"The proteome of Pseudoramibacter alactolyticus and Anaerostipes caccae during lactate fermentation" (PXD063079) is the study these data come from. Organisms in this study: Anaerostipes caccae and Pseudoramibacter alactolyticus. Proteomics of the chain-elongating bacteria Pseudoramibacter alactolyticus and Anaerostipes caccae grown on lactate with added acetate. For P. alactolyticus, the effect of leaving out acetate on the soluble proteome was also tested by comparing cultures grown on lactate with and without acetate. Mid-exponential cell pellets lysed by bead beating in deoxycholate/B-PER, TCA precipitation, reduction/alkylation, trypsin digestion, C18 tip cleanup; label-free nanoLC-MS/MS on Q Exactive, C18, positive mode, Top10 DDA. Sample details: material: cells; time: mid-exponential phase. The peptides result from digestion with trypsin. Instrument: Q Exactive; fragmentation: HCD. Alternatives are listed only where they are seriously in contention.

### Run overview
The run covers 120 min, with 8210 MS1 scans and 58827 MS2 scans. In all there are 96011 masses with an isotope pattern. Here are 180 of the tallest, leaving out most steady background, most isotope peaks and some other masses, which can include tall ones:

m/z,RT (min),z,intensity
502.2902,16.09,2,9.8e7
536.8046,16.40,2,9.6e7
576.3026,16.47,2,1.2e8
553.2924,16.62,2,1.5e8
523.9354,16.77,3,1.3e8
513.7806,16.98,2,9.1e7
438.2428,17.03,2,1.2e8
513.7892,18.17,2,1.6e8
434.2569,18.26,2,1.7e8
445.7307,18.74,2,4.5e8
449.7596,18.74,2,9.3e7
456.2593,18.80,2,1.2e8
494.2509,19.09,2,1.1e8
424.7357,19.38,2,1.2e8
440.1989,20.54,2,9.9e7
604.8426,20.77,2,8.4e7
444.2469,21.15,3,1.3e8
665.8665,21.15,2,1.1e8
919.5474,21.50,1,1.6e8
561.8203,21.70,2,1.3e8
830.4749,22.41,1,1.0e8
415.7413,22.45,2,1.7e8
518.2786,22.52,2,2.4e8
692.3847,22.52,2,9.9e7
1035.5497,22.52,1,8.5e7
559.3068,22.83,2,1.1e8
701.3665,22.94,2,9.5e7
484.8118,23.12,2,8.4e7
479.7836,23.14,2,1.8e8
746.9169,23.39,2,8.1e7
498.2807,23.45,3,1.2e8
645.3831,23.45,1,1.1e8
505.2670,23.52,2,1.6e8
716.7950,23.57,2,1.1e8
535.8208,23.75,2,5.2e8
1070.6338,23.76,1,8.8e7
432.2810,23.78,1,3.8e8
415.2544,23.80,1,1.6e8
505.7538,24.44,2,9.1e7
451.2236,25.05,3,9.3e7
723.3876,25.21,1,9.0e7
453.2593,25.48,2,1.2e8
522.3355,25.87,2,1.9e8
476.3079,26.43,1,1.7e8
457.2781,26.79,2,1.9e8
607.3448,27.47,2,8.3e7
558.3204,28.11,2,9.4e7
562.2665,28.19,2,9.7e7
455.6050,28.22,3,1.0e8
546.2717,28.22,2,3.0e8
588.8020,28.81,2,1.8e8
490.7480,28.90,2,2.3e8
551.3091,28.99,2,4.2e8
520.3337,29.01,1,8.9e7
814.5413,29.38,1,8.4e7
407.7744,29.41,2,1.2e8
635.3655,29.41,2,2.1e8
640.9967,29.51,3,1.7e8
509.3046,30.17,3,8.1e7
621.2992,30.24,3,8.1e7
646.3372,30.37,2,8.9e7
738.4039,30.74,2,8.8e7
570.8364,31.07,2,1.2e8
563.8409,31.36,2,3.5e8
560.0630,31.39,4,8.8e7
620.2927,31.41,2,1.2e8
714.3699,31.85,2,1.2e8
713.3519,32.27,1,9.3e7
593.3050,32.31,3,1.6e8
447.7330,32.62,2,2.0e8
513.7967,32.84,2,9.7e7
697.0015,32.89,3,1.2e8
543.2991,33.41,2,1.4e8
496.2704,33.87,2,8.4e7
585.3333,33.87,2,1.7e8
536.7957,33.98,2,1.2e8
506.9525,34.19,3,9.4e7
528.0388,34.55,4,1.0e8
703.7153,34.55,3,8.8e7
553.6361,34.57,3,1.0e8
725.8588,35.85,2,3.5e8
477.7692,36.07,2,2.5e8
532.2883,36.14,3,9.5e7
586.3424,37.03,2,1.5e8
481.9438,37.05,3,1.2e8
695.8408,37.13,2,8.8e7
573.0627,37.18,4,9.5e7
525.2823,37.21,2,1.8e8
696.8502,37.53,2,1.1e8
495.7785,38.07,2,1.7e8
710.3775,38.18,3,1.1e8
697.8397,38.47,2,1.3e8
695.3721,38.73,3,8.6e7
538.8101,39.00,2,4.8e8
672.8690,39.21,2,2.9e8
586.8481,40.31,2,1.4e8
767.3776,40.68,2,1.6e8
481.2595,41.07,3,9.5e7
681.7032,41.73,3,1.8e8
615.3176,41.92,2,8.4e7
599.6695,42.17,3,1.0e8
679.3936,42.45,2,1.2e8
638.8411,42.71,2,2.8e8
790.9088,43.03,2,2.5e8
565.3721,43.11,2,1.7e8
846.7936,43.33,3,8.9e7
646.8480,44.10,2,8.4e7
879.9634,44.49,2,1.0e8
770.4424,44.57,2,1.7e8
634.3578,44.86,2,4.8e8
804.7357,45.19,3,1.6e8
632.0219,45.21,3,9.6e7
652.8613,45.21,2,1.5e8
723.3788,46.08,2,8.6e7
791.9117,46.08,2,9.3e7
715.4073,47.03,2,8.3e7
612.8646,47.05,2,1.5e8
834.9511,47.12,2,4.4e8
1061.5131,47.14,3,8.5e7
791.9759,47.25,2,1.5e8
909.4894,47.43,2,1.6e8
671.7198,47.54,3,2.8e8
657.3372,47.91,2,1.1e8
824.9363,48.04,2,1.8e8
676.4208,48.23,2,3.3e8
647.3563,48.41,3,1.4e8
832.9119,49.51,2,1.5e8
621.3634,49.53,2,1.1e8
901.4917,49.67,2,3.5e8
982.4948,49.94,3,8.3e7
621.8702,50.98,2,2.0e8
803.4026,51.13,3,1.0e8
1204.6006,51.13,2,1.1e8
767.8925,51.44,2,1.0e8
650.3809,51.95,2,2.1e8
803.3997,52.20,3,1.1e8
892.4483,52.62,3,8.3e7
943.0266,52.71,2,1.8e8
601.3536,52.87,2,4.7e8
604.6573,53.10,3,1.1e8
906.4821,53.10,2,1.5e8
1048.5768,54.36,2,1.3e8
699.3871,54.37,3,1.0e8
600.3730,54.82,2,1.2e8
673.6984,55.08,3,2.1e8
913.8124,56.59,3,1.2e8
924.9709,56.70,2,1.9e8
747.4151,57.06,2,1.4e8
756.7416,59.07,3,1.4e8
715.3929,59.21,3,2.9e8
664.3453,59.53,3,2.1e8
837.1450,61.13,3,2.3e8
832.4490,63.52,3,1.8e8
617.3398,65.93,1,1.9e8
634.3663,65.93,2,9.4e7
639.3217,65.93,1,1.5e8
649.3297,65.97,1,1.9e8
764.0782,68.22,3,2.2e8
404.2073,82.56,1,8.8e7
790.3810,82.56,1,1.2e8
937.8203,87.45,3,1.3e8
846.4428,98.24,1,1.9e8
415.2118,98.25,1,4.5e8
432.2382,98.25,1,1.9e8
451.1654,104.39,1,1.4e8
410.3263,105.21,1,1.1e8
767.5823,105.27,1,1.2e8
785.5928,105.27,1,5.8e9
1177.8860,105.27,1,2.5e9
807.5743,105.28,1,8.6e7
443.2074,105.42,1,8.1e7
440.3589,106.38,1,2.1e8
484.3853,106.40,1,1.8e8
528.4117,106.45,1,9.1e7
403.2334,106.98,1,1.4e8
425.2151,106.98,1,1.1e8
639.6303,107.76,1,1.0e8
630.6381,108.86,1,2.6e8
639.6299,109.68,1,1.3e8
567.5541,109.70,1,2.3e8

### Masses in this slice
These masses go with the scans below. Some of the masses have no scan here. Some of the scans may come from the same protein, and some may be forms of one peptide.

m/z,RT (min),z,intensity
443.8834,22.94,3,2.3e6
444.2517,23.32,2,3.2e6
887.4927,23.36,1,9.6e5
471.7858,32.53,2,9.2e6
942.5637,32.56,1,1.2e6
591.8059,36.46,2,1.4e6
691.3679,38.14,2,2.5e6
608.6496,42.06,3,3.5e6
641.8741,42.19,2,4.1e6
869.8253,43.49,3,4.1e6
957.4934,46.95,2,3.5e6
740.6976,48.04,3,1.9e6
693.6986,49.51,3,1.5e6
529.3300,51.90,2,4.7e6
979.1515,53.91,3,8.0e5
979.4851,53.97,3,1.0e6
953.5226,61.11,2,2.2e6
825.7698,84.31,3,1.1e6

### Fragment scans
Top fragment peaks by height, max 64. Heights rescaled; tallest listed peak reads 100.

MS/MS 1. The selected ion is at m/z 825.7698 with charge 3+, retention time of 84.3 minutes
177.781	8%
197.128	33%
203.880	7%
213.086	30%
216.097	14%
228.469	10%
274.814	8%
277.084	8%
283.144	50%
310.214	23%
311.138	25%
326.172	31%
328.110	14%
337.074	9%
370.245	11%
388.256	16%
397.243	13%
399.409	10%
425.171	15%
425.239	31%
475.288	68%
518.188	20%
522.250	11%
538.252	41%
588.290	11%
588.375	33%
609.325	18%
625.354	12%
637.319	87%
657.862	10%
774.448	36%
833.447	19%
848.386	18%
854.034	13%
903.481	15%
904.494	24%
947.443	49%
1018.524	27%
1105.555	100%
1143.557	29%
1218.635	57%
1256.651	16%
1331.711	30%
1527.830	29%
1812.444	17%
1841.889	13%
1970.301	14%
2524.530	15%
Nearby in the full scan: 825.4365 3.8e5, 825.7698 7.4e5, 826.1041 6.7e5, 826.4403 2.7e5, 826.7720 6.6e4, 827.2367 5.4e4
Call: YFPDPDLVPVIISDEWISQIK picked at isotope +1
ID confidence: 99%
From: Aspartyl/glutamyl-tRNA(Asn/Gln) amidotransferase subunit B (gatB, B0MG88, Anaerostipes caccae)
Fragment assignments: 388.256 [y3], 475.288 [y4], 588.375 [y5], 774.448 [y6], 903.481 [y7], 1018.524 [y8], 1105.555 [y9], 1218.635 [y10], 1331.711 [y11], 1527.830 [y13], 311.138 [b2], 848.386 [b7], 947.443 [b8], 1143.557 [b10], 1256.651 [b11], 370.245 [y3-H2O], 657.862 [y11-NH3++], 283.144 [a2], 197.128 [VP internal], 213.086 [PD internal], 216.097 [SQ internal], 310.214 [LVP internal], 326.172 [PDL internal], 425.239 [PDLV internal], 518.188 [SDEW internal], 538.252 [PDPDL internal], 625.354 [PVIISD internal], 637.319 [PDPDLV internal]

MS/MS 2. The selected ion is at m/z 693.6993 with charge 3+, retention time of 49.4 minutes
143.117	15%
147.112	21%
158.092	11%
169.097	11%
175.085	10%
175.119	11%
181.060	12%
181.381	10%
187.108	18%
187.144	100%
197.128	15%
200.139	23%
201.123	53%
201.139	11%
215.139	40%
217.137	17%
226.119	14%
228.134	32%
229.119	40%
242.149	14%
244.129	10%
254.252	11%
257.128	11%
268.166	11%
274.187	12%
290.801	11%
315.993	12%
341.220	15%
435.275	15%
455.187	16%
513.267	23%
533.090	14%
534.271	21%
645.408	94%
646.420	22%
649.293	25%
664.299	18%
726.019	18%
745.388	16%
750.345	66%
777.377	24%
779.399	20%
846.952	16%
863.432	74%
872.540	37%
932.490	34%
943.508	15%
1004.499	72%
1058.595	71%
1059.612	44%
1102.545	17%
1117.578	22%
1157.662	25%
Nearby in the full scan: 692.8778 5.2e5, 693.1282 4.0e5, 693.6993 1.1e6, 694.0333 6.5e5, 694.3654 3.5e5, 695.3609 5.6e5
Call: NLLKDYGAELVLTDGAAGMK
ID confidence: 90%
From: Cysteine synthase (cysK, E6MGQ2, Pseudoramibacter alactolyticus)
Fragment assignments: 147.112 [y1], 534.271 [y6], 649.293 [y7], 750.345 [y8], 863.432 [y9], 228.134 [b2], 341.220 [b3], 1004.499 [b9], 1117.578 [b10], 200.139 [a2]
Probable second peptide in the scan: EVVGENIPIFLR (2+), giving 175.119 [y1], 229.119 [b2], 645.408 [y5], 872.540 [y7], 1058.595 [y9], 1157.662 [y10]

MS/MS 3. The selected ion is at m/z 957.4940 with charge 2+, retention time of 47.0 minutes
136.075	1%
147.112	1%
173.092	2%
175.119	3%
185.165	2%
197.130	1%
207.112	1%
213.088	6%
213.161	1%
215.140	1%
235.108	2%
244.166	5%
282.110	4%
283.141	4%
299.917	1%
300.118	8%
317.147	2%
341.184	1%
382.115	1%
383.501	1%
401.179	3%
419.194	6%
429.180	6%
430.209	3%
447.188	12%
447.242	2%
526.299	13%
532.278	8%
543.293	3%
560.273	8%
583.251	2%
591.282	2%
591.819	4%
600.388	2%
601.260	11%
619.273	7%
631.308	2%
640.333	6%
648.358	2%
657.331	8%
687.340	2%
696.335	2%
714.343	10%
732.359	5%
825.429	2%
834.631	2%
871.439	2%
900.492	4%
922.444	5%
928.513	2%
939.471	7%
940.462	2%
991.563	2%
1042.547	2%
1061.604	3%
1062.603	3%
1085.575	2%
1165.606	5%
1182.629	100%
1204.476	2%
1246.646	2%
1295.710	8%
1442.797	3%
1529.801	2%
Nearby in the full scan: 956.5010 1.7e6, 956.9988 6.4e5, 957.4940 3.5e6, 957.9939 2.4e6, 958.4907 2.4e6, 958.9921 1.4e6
Call: ATPDSFIPGQFINPANPK
ID confidence: 99%
From: Cysteine synthase (cysK, E6MGQ2, Pseudoramibacter alactolyticus)
Fragment assignments: 147.112 [y1], 244.166 [y2], 526.299 [y5], 640.333 [y6], 900.492 [y8], 1085.575 [y10], 543.293 [y10++], 1182.629 [y11], 591.819 [y11++], 1295.710 [y12], 648.358 [y12++], 1442.797 [y13], 1529.801 [y14], 871.439 [y16++], 173.092 [b2], 619.273 [b6], 732.359 [b7], 341.184 [y3-NH3], 1165.606 [y11-NH3], 601.260 [b6-H2O], 714.343 [b7-H2O], 207.112 [SF-CO internal], 213.088 [PD internal], 235.108 [SF internal], 282.110 [PDS-H2O internal], 283.141 [PGQ internal], 300.118 [PDS internal], 430.209 [PGQF internal], 447.188 [PDSF internal], 560.273 [PDSFI internal], 657.331 [PGQFIN internal]

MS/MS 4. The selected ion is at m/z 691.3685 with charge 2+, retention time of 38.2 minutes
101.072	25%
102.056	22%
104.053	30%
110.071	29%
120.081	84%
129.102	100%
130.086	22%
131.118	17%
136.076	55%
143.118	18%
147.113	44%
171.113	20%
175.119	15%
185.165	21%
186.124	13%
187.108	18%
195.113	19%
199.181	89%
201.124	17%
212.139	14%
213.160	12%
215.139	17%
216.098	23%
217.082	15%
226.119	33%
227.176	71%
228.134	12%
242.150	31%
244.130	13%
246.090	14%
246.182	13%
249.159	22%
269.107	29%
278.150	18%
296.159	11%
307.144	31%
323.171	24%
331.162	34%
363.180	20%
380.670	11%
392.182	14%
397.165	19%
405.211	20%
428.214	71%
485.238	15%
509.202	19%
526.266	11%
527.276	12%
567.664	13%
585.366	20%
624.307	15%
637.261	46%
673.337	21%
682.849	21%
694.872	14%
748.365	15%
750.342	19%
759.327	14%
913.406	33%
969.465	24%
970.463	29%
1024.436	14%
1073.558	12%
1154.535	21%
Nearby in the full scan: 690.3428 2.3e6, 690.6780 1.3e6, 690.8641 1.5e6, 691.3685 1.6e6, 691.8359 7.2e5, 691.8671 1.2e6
Call: LIIQYLGASDC[Carbamidomethyl]K picked at isotope +1
ID confidence: 99%
From: Aspartyl/glutamyl-tRNA(Asn/Gln) amidotransferase subunit B (gatB, B0MG88, Anaerostipes caccae)
Fragment assignments: 147.113 [y1], 307.144 [y2], 509.202 [y4], 637.261 [y6], 750.342 [y7], 913.406 [y8], 1154.535 [y10], 227.176 [b2], 129.102 [y1-H2O], 130.086 [y1-NH3], 1024.436 [y9-NH3], 199.181 [a2], 216.098 [GAS internal], 242.150 [LGA internal], 405.211 [IQY internal], 101.072 [immonium Q], 136.076 [immonium Y]

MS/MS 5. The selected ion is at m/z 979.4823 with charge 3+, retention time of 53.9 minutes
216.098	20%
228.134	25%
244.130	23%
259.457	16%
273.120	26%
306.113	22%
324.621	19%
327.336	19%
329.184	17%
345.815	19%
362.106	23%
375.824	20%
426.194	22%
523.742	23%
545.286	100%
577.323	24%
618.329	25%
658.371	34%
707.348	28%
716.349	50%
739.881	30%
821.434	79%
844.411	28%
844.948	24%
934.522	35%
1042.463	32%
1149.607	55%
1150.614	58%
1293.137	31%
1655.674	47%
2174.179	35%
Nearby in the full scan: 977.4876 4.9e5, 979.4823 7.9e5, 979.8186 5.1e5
Call: KNYFYPDNPQNYQISQLYLPIC[Carbamidomethyl]R picked at isotope +2
ID confidence: 75%
Alternative assignments: KNYFYPDNPQN[Deamidated]YQISQLYLPIC[Carbamidomethyl]R picked at isotope +1 10%
Deamidation and a 13C precursor both add about 1 Da.
From: Aspartyl/glutamyl-tRNA(Asn/Gln) amidotransferase subunit B (gatB, B0MG88, Anaerostipes caccae)
Fragment assignments for the leading candidate: 545.286 [y4], 658.371 [y5], 821.434 [y6], 934.522 [y7], 1149.607 [y9], 1042.463 [b8], 329.184 [QIS internal], 1150.614 [y9 13C]

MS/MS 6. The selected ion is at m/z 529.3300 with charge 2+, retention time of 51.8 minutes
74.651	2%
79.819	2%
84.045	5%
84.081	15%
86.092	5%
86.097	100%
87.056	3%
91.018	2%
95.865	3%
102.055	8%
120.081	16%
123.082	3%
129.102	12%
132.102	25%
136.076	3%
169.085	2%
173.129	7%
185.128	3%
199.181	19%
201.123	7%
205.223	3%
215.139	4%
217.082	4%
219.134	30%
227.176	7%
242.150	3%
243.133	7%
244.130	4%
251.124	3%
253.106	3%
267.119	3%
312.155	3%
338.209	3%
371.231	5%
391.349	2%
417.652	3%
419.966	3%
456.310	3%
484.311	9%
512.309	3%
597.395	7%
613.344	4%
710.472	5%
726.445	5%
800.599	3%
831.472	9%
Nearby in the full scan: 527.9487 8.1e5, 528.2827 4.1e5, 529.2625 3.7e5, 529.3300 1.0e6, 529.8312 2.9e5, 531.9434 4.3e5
Call: ILKEILESL
ID confidence: 99%
From: Aspartyl/glutamyl-tRNA(Asn/Gln) amidotransferase subunit B (gatB, B0MG88, Anaerostipes caccae)
Fragment assignments: 132.102 [y1], 219.134 [y2], 831.472 [y7], 227.176 [b2], 484.311 [b4], 597.395 [b5], 710.472 [b6], 201.123 [y2-H2O], 199.181 [a2], 215.139 [EI-CO internal], 217.082 [ES internal], 243.133 [EI internal], 371.231 [LKE internal], 84.045 [immonium E-H2O], 84.081 [immonium K-NH3], 86.097 [immonium L/I], 102.055 [immonium E]

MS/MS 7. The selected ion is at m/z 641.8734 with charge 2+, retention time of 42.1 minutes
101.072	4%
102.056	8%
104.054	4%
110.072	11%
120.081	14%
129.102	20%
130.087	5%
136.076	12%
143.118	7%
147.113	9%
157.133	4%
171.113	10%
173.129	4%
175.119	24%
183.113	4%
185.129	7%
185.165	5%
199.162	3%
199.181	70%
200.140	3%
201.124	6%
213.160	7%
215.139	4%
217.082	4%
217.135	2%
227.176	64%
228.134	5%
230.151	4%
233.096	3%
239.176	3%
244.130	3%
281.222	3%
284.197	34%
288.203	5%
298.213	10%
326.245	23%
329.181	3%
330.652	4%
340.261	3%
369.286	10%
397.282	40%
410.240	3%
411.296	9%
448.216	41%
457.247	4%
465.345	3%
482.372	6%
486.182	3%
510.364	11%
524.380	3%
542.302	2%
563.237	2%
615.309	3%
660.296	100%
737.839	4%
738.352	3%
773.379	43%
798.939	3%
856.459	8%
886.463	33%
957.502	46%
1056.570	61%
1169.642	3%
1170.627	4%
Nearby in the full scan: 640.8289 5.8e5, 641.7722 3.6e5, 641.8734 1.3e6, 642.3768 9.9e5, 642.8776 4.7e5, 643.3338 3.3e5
Call: IIVALLPDTGDR
ID confidence: 99%
From: Cysteine synthase (cysK, E6MGQ2, Pseudoramibacter alactolyticus)
Fragment assignments: 175.119 [y1], 448.216 [y4], 660.296 [y6], 330.652 [y6++], 773.379 [y7], 886.463 [y8], 957.502 [y9], 1056.570 [y10], 227.176 [b2], 326.245 [b3], 397.282 [b4], 510.364 [b5], 199.181 [a2], 369.286 [a4], 482.372 [a5], 143.118 [VA-CO internal], 157.133 [AL-CO internal], 171.113 [VA internal], 185.129 [AL internal], 185.165 [IV-CO internal], 213.160 [IV internal], 217.082 [DT internal], 284.197 [IVA internal], 298.213 [ALL internal], 486.182 [PDTGD internal]

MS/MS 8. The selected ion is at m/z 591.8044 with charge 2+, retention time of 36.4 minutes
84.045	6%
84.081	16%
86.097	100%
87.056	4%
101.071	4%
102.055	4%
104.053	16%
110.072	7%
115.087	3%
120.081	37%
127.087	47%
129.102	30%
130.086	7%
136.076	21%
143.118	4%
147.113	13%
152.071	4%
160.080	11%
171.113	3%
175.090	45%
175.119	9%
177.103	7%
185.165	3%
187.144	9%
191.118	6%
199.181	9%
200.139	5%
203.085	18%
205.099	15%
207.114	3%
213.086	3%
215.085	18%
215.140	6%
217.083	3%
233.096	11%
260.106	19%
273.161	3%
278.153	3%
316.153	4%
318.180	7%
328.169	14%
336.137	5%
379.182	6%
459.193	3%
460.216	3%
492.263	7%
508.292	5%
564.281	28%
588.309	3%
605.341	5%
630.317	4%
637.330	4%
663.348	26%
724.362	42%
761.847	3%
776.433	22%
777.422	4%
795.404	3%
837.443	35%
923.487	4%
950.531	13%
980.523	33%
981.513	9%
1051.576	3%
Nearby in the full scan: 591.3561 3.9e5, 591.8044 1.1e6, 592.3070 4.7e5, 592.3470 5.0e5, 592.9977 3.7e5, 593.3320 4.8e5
Call: AMGFLVGQTMK
ID confidence: 99%
From: Aspartyl/glutamyl-tRNA(Asn/Gln) amidotransferase subunit B (gatB, B0MG88, Anaerostipes caccae)
Fragment assignments: 147.113 [y1], 278.153 [y2], 564.281 [y5], 663.348 [y6], 776.433 [y7], 980.523 [y9], 203.085 [b2], 260.106 [b3], 129.102 [y1-H2O], 130.086 [y1-NH3], 175.090 [a2], 205.099 [TM-CO internal], 215.085 [TM-H2O internal], 233.096 [TM internal], 318.180 [GFL internal], 336.137 [MGF internal], 84.045 [immonium Q-NH3], 84.081 [immonium K-NH3], 86.097 [immonium L/I], 101.071 [immonium Q], 104.053 [immonium M], 120.081 [immonium F]

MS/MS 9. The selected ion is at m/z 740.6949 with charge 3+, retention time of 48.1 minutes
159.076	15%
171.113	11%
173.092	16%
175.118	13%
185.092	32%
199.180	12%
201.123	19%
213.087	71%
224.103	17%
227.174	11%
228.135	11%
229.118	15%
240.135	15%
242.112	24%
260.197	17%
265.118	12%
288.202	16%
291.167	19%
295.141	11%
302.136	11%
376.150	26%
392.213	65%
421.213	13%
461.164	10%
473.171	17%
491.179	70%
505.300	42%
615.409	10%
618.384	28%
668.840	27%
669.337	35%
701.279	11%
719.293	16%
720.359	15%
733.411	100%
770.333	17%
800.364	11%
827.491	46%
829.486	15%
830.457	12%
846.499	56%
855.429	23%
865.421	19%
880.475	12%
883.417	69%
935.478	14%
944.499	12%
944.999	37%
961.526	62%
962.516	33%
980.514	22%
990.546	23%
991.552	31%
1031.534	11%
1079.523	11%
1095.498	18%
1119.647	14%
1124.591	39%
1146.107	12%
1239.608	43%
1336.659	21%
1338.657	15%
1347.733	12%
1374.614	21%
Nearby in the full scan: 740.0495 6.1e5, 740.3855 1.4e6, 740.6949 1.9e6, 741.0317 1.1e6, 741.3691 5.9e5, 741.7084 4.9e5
Call: YKEEYGLPDYDIDIITGSK picked at isotope +1
ID confidence: 90%
From: Aspartyl/glutamyl-tRNA(Asn/Gln) amidotransferase subunit B (gatB, B0MG88, Anaerostipes caccae)
Fragment assignments: 291.167 [y3], 392.213 [y4], 505.300 [y5], 618.384 [y6], 733.411 [y7], 846.499 [y8], 961.526 [y9], 1124.591 [y10], 1239.608 [y11], 1336.659 [y12], 668.840 [y12++], 421.213 [b3], 770.333 [b6], 883.417 [b7], 1095.498 [b9], 944.499 [y9-NH3], 865.421 [b7-H2O], 855.429 [a7], 159.076 [TG internal], 171.113 [GL internal], 185.092 [PD-CO internal], 199.180 [II-CO internal], 201.123 [DI-CO internal], 213.087 [PD internal], 227.174 [II internal], 229.118 [DI internal], 376.150 [PDY internal], 491.179 [PDYD internal], 719.293 [PDYDID internal], 669.337 [y12++ 13C]

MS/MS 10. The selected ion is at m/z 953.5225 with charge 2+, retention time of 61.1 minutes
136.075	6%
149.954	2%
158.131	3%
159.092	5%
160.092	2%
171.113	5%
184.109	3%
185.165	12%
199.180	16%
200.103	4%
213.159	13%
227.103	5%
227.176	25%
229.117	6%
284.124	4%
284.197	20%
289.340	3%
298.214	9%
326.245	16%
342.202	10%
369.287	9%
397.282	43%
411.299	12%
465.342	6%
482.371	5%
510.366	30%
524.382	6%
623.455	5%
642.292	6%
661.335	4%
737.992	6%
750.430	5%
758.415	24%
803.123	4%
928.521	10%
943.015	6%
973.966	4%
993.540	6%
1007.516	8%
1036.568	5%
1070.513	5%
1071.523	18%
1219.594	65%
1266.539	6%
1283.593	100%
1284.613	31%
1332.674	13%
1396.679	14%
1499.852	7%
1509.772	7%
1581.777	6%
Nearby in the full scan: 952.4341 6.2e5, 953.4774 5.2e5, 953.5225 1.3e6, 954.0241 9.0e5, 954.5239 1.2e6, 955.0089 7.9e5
Against scan 7, the neutral mass is about 623.30 Da heavier. The peaks in common include that scan's b2, b3, b4 and b5. Shifted by that mass: scan 7's y4 to 1071.523 (y9 here), y6 to 1283.593 (y11 here), y7 to 1396.679 (y12 here), y8 to 1509.772 (y13 here).
Call: IIVALLPDTGDRYLSM[Oxidation]L
ID confidence: 90%
From: Cysteine synthase (cysK, E6MGQ2, Pseudoramibacter alactolyticus)
Fragment assignments: 1071.523 [y9], 1283.593 [y11], 1396.679 [y12], 1509.772 [y13], 227.176 [b2], 326.245 [b3], 397.282 [b4], 510.366 [b5], 623.455 [b6], 1007.516 [y9-CH4SO], 1219.594 [y11-CH4SO], 1332.674 [y12-CH4SO], 199.180 [a2], 369.287 [a4], 482.371 [a5], 171.113 [VA internal], 185.165 [IV-CO internal], 213.159 [IV internal], 284.197 [IVA internal], 298.214 [ALL internal], 136.075 [immonium Y]

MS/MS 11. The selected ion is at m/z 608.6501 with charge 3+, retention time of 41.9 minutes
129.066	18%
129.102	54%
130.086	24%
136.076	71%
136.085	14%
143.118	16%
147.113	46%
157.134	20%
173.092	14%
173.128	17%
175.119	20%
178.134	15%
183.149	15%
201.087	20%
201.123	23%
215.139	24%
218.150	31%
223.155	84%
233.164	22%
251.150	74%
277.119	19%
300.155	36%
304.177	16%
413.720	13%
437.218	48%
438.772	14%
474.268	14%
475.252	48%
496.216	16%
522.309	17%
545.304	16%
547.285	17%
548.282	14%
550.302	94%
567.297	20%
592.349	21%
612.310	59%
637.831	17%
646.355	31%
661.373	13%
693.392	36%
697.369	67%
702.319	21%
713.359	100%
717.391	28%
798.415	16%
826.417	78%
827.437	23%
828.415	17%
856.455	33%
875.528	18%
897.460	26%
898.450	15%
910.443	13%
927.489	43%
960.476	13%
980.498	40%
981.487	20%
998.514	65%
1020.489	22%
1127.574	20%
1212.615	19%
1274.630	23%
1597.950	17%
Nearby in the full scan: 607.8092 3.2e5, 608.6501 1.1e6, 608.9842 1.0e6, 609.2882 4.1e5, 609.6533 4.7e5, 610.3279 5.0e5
Call: HLADIFEATITHGAEAK
ID confidence: 99%
From: Aspartyl/glutamyl-tRNA(Asn/Gln) amidotransferase subunit B (gatB, B0MG88, Anaerostipes caccae)
Fragment assignments: 147.113 [y1], 218.150 [y2], 475.252 [y5], 612.310 [y6], 713.359 [y7], 413.720 [y8++], 927.489 [y9], 1127.574 [y11], 1274.630 [y12], 637.831 [y12++], 251.150 [b2], 437.218 [b4], 550.302 [b5], 697.369 [b6], 826.417 [b7], 897.460 [b8], 998.514 [b9], 1212.615 [b11], 129.102 [y1-H2O], 130.086 [y1-NH3], 201.123 [y2-NH3], 981.487 [y10-NH3], 304.177 [b3-H2O], 980.498 [b9-H2O], 547.285 [b10-H2O++], 223.155 [a2], 522.309 [a5], 798.415 [a7], 129.066 [GA internal], 173.092 [AT internal], 201.087 [EA internal], 215.139 [TI internal], 277.119 [FE internal], 300.155 [LAD internal]

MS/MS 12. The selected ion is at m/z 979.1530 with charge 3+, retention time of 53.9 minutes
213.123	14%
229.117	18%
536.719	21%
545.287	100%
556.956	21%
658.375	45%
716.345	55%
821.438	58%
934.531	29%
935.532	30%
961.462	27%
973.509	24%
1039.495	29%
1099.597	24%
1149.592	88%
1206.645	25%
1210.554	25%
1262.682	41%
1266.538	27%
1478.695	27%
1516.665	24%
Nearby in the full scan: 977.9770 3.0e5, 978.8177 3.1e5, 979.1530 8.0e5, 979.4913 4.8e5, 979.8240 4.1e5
Call: KNYFYPDNPQNYQISQLYLPIC[Carbamidomethyl]R picked at isotope +1
ID confidence: 85%
From: Aspartyl/glutamyl-tRNA(Asn/Gln) amidotransferase subunit B (gatB, B0MG88, Anaerostipes caccae)
Fragment assignments: 545.287 [y4], 658.375 [y5], 821.438 [y6], 934.531 [y7], 1149.592 [y9], 1262.682 [y10], 716.345 [b5], 935.532 [y7 13C]

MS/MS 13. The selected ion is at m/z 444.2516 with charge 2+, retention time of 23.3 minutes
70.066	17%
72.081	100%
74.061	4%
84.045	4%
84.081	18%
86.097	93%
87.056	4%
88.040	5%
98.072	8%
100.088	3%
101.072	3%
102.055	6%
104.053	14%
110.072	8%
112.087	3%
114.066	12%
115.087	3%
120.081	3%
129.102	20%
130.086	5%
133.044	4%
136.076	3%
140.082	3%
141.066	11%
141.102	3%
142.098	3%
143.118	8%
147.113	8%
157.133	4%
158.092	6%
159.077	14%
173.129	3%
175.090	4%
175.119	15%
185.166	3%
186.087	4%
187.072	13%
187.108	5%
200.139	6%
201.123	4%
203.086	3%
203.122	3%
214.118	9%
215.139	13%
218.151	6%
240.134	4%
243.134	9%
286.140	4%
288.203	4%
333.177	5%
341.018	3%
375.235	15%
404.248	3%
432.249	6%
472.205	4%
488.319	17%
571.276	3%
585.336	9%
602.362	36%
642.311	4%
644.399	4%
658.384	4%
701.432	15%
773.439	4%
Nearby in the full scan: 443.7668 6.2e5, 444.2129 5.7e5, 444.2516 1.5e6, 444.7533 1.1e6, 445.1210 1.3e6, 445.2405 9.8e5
Call: ADVNLSIR
ID confidence: 99%
From: Aspartyl/glutamyl-tRNA(Asn/Gln) amidotransferase subunit B (gatB, B0MG88, Anaerostipes caccae)
Fragment assignments: 175.119 [y1], 288.203 [y2], 375.235 [y3], 488.319 [y4], 602.362 [y5], 701.432 [y6], 187.072 [b2], 286.140 [b3], 158.092 [y1-NH3], 585.336 [y5-NH3], 159.077 [a2], 173.129 [LS-CO internal], 201.123 [LS internal], 214.118 [VN internal], 72.081 [immonium V], 86.097 [immonium L/I], 87.056 [immonium N], 88.040 [immonium D], 112.087 [immonium R-NH3]

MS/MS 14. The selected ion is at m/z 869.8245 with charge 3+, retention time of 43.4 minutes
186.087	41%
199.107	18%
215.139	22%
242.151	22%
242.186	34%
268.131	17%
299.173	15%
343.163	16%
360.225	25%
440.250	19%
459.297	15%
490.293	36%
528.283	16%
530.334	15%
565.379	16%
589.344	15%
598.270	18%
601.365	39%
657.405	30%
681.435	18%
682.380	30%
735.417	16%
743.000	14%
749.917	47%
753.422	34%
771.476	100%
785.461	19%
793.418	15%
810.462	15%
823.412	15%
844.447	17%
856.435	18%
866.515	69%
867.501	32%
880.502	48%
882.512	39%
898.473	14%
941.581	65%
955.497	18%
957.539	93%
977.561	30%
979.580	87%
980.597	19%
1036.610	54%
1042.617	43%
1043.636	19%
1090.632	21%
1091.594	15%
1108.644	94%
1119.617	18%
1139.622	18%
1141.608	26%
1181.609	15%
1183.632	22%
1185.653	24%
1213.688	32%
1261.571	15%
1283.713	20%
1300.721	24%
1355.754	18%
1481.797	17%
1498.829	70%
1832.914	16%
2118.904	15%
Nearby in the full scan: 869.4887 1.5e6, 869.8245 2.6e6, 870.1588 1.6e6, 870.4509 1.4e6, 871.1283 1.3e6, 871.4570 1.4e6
Call: GQLKPGATIIEPTSGNTGIGLAAVAAAK picked at isotope +1
ID confidence: 99%
From: Cysteine synthase (cysK, E6MGQ2, Pseudoramibacter alactolyticus)
Fragment assignments: 360.225 [y4], 459.297 [y5], 530.334 [y6], 601.365 [y7], 771.476 [y9], 941.581 [y11], 1042.617 [y12], 1213.688 [y14], 1300.721 [y15], 1498.829 [y17], 749.917 [y17++], 186.087 [b2], 299.173 [b3], 753.422 [b8], 866.515 [b9], 979.580 [b10], 490.293 [b10++], 1108.644 [b11], 1139.622 [y13-NH3], 1283.713 [y15-NH3], 1481.797 [y17-NH3], 735.417 [b8-H2O], 1090.632 [b11-H2O], 1091.594 [b11-NH3], 199.107 [PT internal], 215.139 [TI internal], 242.151 [QL internal], 242.186 [LK internal], 343.163 [PTSG internal], 440.250 [PGATI internal]

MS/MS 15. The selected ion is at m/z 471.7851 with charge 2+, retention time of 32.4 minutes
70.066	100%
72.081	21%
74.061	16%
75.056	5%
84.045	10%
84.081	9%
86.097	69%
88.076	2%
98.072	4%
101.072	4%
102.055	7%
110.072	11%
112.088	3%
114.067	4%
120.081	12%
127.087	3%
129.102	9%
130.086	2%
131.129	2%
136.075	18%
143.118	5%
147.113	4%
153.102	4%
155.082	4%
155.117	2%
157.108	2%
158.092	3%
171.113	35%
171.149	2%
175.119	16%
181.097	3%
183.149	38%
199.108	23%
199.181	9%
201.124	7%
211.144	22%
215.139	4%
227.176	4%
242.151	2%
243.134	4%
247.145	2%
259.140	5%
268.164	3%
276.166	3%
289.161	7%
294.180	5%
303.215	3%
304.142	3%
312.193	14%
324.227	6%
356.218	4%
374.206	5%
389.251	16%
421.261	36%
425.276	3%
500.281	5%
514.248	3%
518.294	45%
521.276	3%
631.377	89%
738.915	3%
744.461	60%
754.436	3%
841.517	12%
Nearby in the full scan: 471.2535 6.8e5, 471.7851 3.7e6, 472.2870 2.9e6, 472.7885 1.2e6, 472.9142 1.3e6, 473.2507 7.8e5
Call: TPLLELTR
ID confidence: 99%
From: Cysteine synthase (cysK, E6MGQ2, Pseudoramibacter alactolyticus)
Fragment assignments: 175.119 [y1], 276.166 [y2], 389.251 [y3], 518.294 [y4], 631.377 [y5], 744.461 [y6], 841.517 [y7], 421.261 [y7++], 199.108 [b2], 312.193 [b3], 425.276 [b4], 157.108 [y1-H2O], 158.092 [y1-NH3], 259.140 [y2-NH3], 500.281 [y4-H2O], 181.097 [b2-H2O], 294.180 [b3-H2O], 74.061 [a1], 171.113 [a2], 183.149 [PL-CO internal], 199.181 [LL-CO internal], 211.144 [PL internal], 215.139 [LT internal], 227.176 [LL internal], 243.134 [LE internal], 324.227 [PLL internal], 356.218 [LLE internal], 70.066 [immonium P], 84.045 [immonium E-H2O], 86.097 [immonium L/I], 102.055 [immonium E], 112.088 [immonium R-NH3]

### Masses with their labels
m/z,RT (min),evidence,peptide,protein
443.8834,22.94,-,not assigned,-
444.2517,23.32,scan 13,ADVNLSIR,gatB
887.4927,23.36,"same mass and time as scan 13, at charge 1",ADVNLSIR,gatB
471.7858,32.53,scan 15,TPLLELTR,cysK
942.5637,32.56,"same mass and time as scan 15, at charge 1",TPLLELTR,cysK
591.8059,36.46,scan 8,AMGFLVGQTMK,gatB
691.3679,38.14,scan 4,LIIQYLGASDC[Carbamidomethyl]K picked at isotope +1,gatB
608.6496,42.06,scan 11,HLADIFEATITHGAEAK,gatB
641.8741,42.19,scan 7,IIVALLPDTGDR,cysK
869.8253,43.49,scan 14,GQLKPGATIIEPTSGNTGIGLAAVAAAK picked at isotope +1,cysK
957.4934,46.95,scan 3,ATPDSFIPGQFINPANPK,cysK
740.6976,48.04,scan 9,YKEEYGLPDYDIDIITGSK picked at isotope +1,gatB
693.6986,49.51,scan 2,NLLKDYGAELVLTDGAAGMK,cysK
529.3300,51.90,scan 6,ILKEILESL,gatB
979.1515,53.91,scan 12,KNYFYPDNPQNYQISQLYLPIC[Carbamidomethyl]R picked at isotope +1,gatB
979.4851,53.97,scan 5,KNYFYPDNPQNYQISQLYLPIC[Carbamidomethyl]R picked at isotope +2 (uncertain),gatB
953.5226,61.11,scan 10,IIVALLPDTGDRYLSM[Oxidation]L,cysK
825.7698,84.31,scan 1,YFPDPDLVPVIISDEWISQIK picked at isotope +1,gatB

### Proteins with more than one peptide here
- Scans 1, 4, 5, 6, 8, 9, 11, 12 and 13: 8 peptides of Aspartyl/glutamyl-tRNA(Asn/Gln) amidotransferase subunit B (gatB, B0MG88, Anaerostipes caccae). These scans cover residues 81-103, 176-187, 195-202, 273-293, 307-342, 447-457 and 471-479 of its 479 residues.
- Scans 2, 3, 7, 10, 14 and 15: 6 peptides of Cysteine synthase (cysK, E6MGQ2, Pseudoramibacter alactolyticus). These scans cover residues 15-22, 62-89, 107-126, 138-155 and 290-306 of its 306 residues.